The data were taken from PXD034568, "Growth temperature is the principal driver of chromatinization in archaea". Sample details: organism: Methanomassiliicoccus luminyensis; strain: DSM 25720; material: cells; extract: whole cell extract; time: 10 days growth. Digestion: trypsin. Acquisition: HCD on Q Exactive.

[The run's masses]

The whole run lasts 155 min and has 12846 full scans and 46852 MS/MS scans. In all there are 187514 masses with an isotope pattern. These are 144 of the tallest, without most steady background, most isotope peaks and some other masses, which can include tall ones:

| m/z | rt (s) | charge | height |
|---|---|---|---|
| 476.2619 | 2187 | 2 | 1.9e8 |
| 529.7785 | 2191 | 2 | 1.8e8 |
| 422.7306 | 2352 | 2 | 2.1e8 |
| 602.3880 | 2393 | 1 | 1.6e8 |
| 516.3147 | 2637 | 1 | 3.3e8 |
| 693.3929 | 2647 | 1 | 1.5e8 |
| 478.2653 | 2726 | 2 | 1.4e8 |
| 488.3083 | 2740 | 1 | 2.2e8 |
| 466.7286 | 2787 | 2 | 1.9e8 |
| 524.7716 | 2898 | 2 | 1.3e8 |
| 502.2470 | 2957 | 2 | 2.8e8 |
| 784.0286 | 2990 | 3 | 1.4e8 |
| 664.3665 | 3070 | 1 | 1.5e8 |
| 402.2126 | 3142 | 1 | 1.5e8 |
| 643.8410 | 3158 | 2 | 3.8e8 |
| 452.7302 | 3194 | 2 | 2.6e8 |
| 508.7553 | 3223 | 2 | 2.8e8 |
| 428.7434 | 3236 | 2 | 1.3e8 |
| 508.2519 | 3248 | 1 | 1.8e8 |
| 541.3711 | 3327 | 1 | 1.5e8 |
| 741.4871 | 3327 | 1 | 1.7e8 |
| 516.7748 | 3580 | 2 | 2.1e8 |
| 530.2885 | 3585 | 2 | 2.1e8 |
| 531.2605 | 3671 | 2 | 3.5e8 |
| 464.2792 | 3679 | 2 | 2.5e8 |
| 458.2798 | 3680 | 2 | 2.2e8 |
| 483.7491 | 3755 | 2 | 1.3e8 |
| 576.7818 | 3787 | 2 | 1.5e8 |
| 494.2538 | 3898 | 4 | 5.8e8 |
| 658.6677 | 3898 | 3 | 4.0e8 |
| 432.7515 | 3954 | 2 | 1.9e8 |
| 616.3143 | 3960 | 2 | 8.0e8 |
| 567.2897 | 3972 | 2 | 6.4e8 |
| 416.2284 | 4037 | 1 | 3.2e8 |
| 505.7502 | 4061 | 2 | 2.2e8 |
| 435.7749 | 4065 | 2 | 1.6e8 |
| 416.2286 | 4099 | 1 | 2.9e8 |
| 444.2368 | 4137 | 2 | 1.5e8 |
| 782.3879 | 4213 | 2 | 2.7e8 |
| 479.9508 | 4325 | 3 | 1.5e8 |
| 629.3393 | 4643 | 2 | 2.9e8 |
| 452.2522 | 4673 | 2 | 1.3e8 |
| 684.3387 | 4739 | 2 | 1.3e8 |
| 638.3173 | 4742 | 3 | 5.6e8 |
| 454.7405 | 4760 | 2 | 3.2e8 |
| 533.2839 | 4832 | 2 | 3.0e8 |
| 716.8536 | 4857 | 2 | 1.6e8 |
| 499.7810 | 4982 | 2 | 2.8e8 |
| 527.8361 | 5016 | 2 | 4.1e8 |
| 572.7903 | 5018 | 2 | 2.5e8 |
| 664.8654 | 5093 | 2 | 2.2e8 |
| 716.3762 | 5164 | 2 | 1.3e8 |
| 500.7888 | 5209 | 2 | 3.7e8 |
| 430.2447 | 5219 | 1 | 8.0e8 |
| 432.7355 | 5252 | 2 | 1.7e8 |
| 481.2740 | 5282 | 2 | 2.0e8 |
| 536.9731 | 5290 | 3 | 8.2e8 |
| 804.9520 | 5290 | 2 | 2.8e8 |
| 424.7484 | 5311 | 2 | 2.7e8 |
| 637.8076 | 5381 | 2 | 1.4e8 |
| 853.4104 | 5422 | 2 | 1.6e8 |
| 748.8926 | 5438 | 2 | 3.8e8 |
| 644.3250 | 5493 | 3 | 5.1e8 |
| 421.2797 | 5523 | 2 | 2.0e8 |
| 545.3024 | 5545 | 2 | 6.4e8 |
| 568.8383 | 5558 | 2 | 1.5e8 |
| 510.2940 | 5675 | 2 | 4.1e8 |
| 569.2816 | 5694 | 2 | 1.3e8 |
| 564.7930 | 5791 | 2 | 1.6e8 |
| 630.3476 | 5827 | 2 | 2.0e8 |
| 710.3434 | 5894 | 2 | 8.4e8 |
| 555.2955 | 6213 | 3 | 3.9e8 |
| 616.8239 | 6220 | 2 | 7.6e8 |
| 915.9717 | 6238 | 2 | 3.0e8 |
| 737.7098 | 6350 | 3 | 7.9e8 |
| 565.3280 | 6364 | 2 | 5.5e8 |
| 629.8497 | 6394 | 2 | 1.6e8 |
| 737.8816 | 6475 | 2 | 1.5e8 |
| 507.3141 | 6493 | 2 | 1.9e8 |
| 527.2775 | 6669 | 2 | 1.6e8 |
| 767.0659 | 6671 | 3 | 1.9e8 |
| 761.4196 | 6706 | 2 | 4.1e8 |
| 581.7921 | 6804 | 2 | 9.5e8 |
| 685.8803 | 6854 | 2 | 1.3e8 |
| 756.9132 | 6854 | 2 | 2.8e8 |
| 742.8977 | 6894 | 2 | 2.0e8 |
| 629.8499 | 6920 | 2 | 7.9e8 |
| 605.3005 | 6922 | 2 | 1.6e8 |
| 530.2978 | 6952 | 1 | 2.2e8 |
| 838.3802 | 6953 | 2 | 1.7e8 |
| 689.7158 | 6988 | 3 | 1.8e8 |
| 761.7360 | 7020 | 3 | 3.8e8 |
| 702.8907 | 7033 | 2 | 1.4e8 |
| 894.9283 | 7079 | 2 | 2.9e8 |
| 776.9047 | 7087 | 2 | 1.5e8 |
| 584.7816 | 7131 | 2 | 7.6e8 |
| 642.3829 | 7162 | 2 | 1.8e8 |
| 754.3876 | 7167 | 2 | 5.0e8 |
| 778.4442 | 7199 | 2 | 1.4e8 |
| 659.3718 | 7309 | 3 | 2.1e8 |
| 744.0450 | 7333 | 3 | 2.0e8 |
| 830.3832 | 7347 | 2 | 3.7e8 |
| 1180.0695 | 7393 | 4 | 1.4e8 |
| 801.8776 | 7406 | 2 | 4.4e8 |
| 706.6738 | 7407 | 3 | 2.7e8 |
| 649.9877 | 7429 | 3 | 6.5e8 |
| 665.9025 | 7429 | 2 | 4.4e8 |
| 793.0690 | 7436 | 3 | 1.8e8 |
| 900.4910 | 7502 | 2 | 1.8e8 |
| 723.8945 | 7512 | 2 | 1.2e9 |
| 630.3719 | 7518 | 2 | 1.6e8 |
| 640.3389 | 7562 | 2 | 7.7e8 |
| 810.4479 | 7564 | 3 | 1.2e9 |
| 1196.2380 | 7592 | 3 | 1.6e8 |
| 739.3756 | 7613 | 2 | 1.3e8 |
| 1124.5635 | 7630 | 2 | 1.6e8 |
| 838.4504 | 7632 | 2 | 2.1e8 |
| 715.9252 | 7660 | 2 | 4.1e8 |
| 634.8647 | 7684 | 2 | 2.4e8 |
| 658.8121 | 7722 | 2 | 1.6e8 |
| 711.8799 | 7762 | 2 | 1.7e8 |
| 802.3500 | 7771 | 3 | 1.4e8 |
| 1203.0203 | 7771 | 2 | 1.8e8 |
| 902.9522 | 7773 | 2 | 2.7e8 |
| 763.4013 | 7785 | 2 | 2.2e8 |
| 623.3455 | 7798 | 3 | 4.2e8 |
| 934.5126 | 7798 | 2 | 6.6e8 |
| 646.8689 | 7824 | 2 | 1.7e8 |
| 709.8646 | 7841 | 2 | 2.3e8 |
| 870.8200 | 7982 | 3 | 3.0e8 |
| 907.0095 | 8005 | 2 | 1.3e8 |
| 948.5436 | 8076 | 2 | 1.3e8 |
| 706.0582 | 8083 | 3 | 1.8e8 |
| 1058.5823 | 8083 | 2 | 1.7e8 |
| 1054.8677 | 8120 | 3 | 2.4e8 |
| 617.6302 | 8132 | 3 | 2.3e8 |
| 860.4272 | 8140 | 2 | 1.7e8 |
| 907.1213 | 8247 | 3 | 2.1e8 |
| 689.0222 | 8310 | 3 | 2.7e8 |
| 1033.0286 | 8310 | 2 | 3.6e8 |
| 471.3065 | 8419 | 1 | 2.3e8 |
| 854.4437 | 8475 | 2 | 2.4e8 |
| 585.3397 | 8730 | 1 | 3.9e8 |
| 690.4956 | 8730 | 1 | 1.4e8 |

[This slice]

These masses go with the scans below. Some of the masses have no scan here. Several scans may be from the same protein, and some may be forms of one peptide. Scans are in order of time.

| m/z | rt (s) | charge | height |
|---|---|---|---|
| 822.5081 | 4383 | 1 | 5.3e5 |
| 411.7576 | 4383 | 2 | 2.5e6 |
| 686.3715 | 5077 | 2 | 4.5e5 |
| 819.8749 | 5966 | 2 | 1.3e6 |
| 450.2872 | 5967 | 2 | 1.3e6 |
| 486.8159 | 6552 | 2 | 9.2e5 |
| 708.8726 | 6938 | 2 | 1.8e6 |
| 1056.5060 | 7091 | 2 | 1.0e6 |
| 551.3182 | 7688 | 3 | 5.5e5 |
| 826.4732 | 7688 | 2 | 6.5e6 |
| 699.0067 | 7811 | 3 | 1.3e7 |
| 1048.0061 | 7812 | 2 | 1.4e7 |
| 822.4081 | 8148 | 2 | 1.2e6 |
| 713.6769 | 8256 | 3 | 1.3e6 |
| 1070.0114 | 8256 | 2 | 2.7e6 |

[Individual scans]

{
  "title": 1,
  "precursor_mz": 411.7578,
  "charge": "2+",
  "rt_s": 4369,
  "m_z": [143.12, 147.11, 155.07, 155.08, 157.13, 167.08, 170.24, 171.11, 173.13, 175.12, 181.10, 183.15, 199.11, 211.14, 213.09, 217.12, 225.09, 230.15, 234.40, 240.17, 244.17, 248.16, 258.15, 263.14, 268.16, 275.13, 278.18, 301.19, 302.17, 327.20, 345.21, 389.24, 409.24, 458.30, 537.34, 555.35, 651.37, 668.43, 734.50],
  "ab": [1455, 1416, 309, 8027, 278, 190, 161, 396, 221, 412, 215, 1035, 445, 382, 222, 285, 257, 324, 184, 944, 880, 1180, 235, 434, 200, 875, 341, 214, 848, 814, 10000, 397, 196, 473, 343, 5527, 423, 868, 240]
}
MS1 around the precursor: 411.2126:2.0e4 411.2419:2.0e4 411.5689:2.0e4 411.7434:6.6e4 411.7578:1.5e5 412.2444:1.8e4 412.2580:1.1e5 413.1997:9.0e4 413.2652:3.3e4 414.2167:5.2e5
Peptide matches:
1. GPIPLPTK	0.99
From: Small ribosomal subunit protein uS10 (rps10p, R9T7V2, Methanomassiliicoccus intestinalis)
Fragment ions: 147.11 y1 | 248.16 y2 | 345.21 y3 | 458.30 y4 | 555.35 y5 | 278.18 y5++ | 668.43 y6 | 155.08 b2 | 268.16 b3 | 230.15 y2-H2O | 327.20 y3-H2O | 537.34 y5-H2O | 240.17 a3 | 171.11 int(PT-CO) | 181.10 int(PT-H2O) | 183.15 int(PI-CO) | 199.11 int(PT) | 211.14 int(PI) | 409.24 int(PLPT)

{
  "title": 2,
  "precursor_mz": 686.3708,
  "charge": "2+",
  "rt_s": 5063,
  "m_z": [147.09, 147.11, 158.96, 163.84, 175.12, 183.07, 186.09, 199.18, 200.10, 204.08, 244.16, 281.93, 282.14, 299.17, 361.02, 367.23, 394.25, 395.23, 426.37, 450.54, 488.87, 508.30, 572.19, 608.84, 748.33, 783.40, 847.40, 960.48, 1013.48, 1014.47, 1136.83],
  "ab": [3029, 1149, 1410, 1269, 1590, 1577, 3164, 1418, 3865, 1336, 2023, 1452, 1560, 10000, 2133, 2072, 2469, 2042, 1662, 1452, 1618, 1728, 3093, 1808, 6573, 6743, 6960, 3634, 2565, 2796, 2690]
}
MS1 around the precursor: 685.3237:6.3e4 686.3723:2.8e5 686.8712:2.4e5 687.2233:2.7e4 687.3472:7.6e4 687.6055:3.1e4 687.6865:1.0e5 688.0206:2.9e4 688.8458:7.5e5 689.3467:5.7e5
Peptide matches:
1. QGLLLVENNM[Oxidation]PK	0.99
From: Signal recognition particle 19 kDa protein (srp19, R9T564, Methanomassiliicoccus intestinalis)
Fragment ions: 147.11 y1 | 244.16 y2 | 748.33 y6 | 847.40 y7 | 960.48 y8 | 186.09 b2 | 299.17 b3 | 783.40 y7-CH4SO | 282.14 b3-NH3 | 394.25 b4-H2O | 395.23 b4-NH3 | 508.30 b5-NH3

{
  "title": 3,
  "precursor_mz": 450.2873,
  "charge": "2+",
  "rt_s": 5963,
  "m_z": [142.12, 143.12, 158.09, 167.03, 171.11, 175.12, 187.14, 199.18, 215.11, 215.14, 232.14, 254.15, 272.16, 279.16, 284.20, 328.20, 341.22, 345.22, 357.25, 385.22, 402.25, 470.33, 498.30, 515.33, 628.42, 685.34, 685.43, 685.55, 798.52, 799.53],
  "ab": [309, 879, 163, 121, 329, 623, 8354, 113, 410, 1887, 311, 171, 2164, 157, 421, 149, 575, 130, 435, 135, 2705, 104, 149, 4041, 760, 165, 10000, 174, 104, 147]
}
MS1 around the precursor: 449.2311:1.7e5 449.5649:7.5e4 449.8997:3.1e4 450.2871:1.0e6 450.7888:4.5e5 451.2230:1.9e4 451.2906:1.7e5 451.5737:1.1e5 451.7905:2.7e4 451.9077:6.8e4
Peptide matches:
1. TLGIIGIGR	0.99
From: D-3-phosphoglycerate dehydrogenase (MMINT_01880, R9T4B5, Methanomassiliicoccus intestinalis)
Fragment ions: 175.12 y1 | 232.14 y2 | 345.22 y3 | 402.25 y4 | 515.33 y5 | 628.42 y6 | 685.43 y7 | 798.52 y8 | 215.14 b2 | 272.16 b3 | 158.09 y1-NH3 | 215.11 y2-NH3 | 328.20 y3-NH3 | 385.22 y4-NH3 | 498.30 y5-NH3 | 254.15 b3-H2O | 187.14 a2 | 143.12 int(LG-CO) | 171.11 int(LG) | 284.20 int(LGI) | 341.22 int(GIIG)

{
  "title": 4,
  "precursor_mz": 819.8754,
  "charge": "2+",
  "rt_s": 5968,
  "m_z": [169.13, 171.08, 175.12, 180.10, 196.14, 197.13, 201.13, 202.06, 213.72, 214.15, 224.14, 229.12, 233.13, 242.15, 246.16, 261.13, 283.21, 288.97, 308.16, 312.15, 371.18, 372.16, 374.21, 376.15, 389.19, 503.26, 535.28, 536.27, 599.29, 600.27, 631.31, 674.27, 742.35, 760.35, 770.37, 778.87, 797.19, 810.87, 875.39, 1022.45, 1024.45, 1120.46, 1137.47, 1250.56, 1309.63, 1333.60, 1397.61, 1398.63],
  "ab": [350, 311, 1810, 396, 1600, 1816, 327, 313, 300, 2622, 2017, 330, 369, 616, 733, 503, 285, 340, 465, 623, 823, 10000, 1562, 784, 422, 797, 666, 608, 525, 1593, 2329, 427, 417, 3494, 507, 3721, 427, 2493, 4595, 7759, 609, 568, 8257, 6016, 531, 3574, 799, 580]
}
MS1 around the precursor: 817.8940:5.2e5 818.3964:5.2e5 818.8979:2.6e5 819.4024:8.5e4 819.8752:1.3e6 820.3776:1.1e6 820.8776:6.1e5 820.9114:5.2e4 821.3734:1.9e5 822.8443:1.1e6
Peptide matches:
1. QLMLDYDEQEQAR	0.99
From: Elongation factor 2 (fusA, A0A1N5VJN9, Cuniculiplasma divulgatum)
Fragment ions: 175.12 y1 | 246.16 y2 | 374.21 y3 | 503.26 y4 | 631.31 y5 | 760.35 y6 | 875.39 y7 | 1397.61 y11 | 242.15 b2 | 742.35 y6-H2O | 224.14 b2-H2O | 214.15 a2 | 810.87 p-H2O++

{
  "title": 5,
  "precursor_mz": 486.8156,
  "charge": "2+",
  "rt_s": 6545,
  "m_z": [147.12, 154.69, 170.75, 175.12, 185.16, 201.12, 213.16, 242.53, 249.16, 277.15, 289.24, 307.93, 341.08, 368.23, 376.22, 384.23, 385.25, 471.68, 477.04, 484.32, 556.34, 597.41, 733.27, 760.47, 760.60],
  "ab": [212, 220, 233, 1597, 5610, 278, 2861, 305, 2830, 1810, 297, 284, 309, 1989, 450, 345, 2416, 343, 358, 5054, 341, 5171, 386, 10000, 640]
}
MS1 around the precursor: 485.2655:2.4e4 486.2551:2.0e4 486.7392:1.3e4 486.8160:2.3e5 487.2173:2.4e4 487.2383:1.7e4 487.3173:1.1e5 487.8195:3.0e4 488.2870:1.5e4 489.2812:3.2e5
Peptide matches:
1. VIYIVPLR	0.95
From: ATP-dependent DNA helicase Hel308 (hel308, R9TAX6, Methanomassiliicoccus intestinalis)
Fragment ions: 175.12 y1 | 385.25 y3 | 484.32 y4 | 597.41 y5 | 760.47 y6 | 213.16 b2 | 376.22 b3 | 368.23 y3-NH3 | 185.16 a2 | 249.16 int(IY-CO) | 277.15 int(IY)

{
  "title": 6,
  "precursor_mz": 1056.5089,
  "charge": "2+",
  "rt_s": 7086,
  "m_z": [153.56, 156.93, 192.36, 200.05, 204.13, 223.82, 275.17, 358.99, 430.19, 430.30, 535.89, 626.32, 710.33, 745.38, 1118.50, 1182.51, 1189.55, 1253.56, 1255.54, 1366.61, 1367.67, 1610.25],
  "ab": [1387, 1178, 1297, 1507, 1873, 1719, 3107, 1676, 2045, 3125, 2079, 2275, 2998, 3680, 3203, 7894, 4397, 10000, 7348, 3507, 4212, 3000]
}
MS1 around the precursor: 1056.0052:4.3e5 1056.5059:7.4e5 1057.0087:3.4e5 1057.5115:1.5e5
Peptide matches:
1. TTLSDNLIAGAGM[Oxidation]MSEDLAGK picked at isotope +1	0.50
2. TTLSDNLIAGAGMM[Oxidation]SEDLAGK picked at isotope +1	0.40
From: Elongation factor 2 (fusA, A0A1N5VJN9, Cuniculiplasma divulgatum)
Fragment ions (best match): 204.13 y2 | 275.17 y3 | 1182.51 y12 | 1253.56 y13 | 1366.61 y14 | 745.38 b7 | 1189.55 y13-CH4SO

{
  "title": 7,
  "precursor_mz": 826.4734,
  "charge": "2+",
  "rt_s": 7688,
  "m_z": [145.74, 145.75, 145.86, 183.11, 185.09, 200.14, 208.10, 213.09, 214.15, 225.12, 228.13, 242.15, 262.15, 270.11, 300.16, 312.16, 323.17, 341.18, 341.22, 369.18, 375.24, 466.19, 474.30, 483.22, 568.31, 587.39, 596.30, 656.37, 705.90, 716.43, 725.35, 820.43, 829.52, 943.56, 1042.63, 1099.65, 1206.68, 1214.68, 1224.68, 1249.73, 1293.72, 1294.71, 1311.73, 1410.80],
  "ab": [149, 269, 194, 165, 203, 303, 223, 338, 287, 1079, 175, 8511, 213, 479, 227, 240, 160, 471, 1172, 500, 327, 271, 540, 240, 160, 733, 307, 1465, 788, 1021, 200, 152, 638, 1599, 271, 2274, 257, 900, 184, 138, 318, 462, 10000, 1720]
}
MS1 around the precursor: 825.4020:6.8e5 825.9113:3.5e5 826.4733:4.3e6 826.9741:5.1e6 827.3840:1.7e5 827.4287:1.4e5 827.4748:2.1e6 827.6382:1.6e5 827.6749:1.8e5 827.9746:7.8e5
Peptide matches:
1. IQVPDGVNIEIVLRS	0.99
From: Small ribosomal subunit protein uS10 (rps10p, R9T7V2, Methanomassiliicoccus intestinalis)
Fragment ions: 262.15 y2 | 375.24 y3 | 474.30 y4 | 587.39 y5 | 716.43 y6 | 829.52 y7 | 943.56 y8 | 1042.63 y9 | 1099.65 y10 | 1214.68 y11 | 1311.73 y12 | 656.37 y12++ | 1410.80 y13 | 705.90 y13++ | 242.15 b2 | 341.22 b3 | 1293.72 y12-H2O | 1294.71 y12-NH3 | 225.12 b2-NH3 | 214.15 a2 | 185.09 int(PD-CO) | 200.14 int(QV-CO) | 213.09 int(PD) | 228.13 int(QV) | 270.11 int(PDG) | 312.16 int(VPD) | 369.18 int(VPDG) | 483.22 int(PDGVN) | 596.30 int(PDGVNI)

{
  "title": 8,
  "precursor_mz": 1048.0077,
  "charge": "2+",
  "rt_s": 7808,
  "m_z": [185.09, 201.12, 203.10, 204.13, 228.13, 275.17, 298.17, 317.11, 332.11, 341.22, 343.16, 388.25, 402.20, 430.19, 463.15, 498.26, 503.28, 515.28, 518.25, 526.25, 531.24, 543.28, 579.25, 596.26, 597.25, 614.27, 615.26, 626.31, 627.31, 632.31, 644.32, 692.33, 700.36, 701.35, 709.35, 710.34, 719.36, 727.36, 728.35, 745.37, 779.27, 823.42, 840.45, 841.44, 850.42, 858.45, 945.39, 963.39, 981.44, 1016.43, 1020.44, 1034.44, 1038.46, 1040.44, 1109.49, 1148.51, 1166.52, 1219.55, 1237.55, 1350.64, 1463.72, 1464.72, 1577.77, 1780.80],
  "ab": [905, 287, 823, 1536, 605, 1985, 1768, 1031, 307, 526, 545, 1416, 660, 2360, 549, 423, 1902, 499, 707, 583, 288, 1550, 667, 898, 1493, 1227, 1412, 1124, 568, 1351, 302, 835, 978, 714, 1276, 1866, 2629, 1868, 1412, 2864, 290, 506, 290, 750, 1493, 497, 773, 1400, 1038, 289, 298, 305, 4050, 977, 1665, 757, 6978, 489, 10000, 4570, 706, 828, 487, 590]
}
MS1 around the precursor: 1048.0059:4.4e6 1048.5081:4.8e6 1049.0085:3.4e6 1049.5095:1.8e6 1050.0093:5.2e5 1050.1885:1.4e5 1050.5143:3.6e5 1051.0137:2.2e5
Peptide matches:
1. TTLSDNLIAGAGMMSEDLAGK	0.99
From: Elongation factor 2 (fusA, A0A1N5VJN9, Cuniculiplasma divulgatum)
Fragment ions: 204.13 y2 | 275.17 y3 | 388.25 y4 | 503.28 y5 | 719.36 y7 | 981.44 y9 | 1038.46 y10 | 1109.49 y11 | 1166.52 y12 | 1237.55 y13 | 1350.64 y14 | 1463.72 y15 | 1577.77 y16 | 203.10 b2 | 518.25 b5 | 745.37 b7 | 858.45 b8 | 701.35 y7-H2O | 1020.44 y10-H2O | 1148.51 y12-H2O | 1219.55 y13-H2O | 185.09 b2-H2O | 298.17 b3-H2O | 614.27 b6-H2O | 615.26 b6-NH3 | 727.36 b7-H2O | 728.35 b7-NH3 | 840.45 b8-H2O | 201.12 int(LS) | 228.13 int(NL) | 317.11 int(SDN) | 332.11 int(SED) | 341.22 int(NLI) | 343.16 int(DNL) | 430.19 int(LSDN) | 463.15 int(MSED) | 1464.72 y15 isotope

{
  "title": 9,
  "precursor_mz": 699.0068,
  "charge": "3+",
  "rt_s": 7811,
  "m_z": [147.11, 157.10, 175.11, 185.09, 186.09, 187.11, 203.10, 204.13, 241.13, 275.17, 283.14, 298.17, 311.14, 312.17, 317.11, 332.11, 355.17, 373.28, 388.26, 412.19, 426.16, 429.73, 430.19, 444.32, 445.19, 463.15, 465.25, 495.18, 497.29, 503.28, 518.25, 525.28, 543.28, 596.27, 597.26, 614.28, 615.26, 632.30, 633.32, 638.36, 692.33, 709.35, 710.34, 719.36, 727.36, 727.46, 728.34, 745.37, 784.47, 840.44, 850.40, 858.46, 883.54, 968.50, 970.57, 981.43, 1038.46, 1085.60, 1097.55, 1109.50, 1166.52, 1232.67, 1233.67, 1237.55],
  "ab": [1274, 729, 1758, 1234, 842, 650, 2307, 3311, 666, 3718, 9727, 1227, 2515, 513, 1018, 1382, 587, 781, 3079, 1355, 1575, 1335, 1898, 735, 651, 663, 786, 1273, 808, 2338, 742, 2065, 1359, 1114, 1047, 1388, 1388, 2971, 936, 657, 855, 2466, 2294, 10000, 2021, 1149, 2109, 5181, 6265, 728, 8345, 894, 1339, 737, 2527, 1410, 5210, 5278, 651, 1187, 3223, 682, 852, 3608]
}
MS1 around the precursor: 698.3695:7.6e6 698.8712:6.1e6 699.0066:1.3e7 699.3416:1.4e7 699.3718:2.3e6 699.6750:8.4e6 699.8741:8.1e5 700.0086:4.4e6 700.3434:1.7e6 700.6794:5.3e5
The same neutral mass as scan 8, at another charge and at about the same time. Shared peaks include that scan's y4, y5, y7, y9, y10, y11, y12 and y13.
Peptide matches:
1. TTLSDNLIAGAGMMSEDLAGK	0.99
From: Elongation factor 2 (fusA, A0A1N5VJN9, Cuniculiplasma divulgatum)
Fragment ions: 147.11 y1 | 204.13 y2 | 275.17 y3 | 388.26 y4 | 503.28 y5 | 719.36 y7 | 850.40 y8 | 981.43 y9 | 1038.46 y10 | 1109.50 y11 | 1166.52 y12 | 1237.55 y13 | 203.10 b2 | 518.25 b5 | 745.37 b7 | 858.46 b8 | 187.11 y2-NH3 | 185.09 b2-H2O | 298.17 b3-H2O | 614.28 b6-H2O | 615.26 b6-NH3 | 727.36 b7-H2O | 728.34 b7-NH3 | 840.44 b8-H2O | 968.50 b10-H2O | 1097.55 b12-NH3 | 175.11 a2 | 186.09 int(GAG) | 317.11 int(SDN) | 332.11 int(SED) | 430.19 int(LSDN) | 445.19 int(SEDL) | 463.15 int(MSED)

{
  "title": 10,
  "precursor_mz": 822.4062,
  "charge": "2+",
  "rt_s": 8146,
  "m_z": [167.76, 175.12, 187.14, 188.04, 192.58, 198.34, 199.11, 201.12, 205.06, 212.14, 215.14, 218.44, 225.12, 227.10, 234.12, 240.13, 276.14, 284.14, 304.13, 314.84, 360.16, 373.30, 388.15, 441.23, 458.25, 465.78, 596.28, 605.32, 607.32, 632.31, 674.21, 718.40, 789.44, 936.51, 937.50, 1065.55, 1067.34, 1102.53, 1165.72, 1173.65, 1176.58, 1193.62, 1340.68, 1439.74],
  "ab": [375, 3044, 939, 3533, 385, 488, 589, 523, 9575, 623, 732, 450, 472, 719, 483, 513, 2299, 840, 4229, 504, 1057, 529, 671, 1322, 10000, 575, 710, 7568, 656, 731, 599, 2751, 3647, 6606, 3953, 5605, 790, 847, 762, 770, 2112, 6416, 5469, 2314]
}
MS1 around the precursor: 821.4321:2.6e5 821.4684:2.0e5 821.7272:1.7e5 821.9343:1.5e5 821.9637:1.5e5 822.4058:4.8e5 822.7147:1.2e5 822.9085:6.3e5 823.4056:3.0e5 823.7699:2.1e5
Peptide matches: not identified

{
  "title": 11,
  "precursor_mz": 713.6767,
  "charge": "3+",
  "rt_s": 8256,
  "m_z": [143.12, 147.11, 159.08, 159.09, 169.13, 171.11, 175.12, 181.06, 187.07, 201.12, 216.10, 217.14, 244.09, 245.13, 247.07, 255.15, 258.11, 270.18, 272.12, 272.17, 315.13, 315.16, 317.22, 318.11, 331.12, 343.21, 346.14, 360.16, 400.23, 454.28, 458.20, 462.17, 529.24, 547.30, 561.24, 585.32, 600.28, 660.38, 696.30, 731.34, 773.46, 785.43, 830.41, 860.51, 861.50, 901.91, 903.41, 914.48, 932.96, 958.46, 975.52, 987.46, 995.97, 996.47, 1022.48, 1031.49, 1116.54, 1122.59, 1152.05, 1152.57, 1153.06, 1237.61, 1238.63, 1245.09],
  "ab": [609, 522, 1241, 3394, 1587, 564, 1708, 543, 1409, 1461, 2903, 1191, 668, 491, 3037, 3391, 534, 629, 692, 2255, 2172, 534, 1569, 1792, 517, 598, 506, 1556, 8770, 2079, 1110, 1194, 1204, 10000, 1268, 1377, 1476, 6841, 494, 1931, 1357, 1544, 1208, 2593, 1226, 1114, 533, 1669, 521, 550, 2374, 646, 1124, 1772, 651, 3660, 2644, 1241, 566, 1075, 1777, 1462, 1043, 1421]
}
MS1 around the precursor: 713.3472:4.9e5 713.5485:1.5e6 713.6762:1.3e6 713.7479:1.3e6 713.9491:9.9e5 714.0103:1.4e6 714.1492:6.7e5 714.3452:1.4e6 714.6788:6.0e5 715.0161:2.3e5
Peptide matches:
1. GDVWAASSQDFDSLLFGAPR	0.99
From: Flap endonuclease 1 (fen, R9TAE9, Methanomassiliicoccus intestinalis)
Fragment ions: 175.12 y1 | 272.17 y2 | 343.21 y3 | 400.23 y4 | 547.30 y5 | 660.38 y6 | 773.46 y7 | 975.52 y9 | 1122.59 y10 | 1237.61 y11 | 272.12 b3 | 458.20 b4 | 529.24 b5 | 600.28 b6 | 255.15 y2-NH3 | 159.08 int(AS) | 201.12 int(SL) | 216.10 int(SQ) | 244.09 int(QD) | 331.12 int(SQD) | 159.09 imm W

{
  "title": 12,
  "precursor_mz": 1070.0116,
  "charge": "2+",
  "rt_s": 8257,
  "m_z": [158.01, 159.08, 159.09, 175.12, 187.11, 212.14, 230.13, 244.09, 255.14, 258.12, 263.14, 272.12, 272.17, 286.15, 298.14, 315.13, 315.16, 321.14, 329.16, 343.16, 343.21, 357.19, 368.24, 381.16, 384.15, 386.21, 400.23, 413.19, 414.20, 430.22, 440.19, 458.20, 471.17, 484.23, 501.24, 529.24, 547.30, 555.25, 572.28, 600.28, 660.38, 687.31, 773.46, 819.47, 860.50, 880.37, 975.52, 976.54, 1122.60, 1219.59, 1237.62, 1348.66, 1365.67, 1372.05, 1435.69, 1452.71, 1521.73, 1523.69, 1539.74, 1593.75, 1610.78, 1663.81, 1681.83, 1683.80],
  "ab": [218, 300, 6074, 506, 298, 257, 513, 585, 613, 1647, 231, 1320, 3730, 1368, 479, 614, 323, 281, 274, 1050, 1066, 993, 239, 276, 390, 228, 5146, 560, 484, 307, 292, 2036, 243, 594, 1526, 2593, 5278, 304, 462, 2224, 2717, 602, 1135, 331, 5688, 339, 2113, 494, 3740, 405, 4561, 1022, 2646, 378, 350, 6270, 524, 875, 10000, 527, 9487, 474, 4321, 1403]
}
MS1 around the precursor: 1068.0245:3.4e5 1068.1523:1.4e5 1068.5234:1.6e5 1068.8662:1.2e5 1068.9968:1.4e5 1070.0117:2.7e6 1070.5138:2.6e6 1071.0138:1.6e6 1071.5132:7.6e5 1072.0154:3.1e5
The same neutral mass as scan 11, at another charge and at about the same time. Recurring here: that scan's y3, y4, y5, y6, y7, y9, y10 and y11.
Peptide matches:
1. GDVWAASSQDFDSLLFGAPR	0.99
From: Flap endonuclease 1 (fen, R9TAE9, Methanomassiliicoccus intestinalis)
Fragment ions: 175.12 y1 | 272.17 y2 | 343.21 y3 | 400.23 y4 | 547.30 y5 | 660.38 y6 | 773.46 y7 | 860.50 y8 | 975.52 y9 | 1122.60 y10 | 1237.62 y11 | 1365.67 y12 | 1452.71 y13 | 1539.74 y14 | 1610.78 y15 | 1681.83 y16 | 272.12 b3 | 458.20 b4 | 529.24 b5 | 600.28 b6 | 687.31 b7 | 255.14 y2-NH3 | 1348.66 y12-NH3 | 1435.69 y13-NH3 | 1521.73 y14-H2O | 1593.75 y15-NH3 | 1663.81 y16-H2O | 440.19 b4-H2O | 501.24 a5 | 572.28 a6 | 230.13 int(WA-CO) | 244.09 int(QD) | 258.12 int(WA) | 286.15 int(VW) | 329.16 int(WAA) | 357.19 int(VWA) | 159.09 imm W

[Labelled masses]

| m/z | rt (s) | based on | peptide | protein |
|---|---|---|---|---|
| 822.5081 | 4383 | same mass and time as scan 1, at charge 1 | GPIPLPTK | rps10p |
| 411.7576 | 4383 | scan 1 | GPIPLPTK | rps10p |
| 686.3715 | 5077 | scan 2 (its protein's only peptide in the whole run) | QGLLLVENNM[Oxidation]PK | srp19 (rests on one peptide) |
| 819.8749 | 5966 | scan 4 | QLMLDYDEQEQAR | fusA |
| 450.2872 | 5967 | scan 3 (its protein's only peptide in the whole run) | TLGIIGIGR | D-3-phosphoglycerate dehydrogenase (R9T4B5) (rests on one peptide) |
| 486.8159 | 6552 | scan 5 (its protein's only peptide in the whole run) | VIYIVPLR | hel308 (rests on one peptide) |
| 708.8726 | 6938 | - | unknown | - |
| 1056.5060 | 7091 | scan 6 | TTLSDNLIAGAGM[Oxidation]MSEDLAGK picked at isotope +1 (site uncertain) | fusA |
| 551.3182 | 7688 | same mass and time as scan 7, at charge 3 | IQVPDGVNIEIVLRS | rps10p |
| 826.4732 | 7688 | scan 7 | IQVPDGVNIEIVLRS | rps10p |
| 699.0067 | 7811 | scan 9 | TTLSDNLIAGAGMMSEDLAGK | fusA |
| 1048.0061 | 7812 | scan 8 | TTLSDNLIAGAGMMSEDLAGK | fusA |
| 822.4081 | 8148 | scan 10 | unknown | - |
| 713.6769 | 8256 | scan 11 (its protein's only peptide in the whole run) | GDVWAASSQDFDSLLFGAPR | fen (rests on one peptide) |
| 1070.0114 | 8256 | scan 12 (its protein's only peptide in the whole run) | GDVWAASSQDFDSLLFGAPR | fen (rests on one peptide) |

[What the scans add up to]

- Scans 1 and 7: 2 peptides of Small ribosomal subunit protein uS10 (rps10p, R9T7V2, Methanomassiliicoccus intestinalis). These scans cover residues 37-44 and 89-103 of its 103 residues.
- Scans 4, 6, 8 and 9: 2 peptides of Elongation factor 2 (fusA, A0A1N5VJN9, Cuniculiplasma divulgatum). These scans cover residues 35-68 of its 733 residues.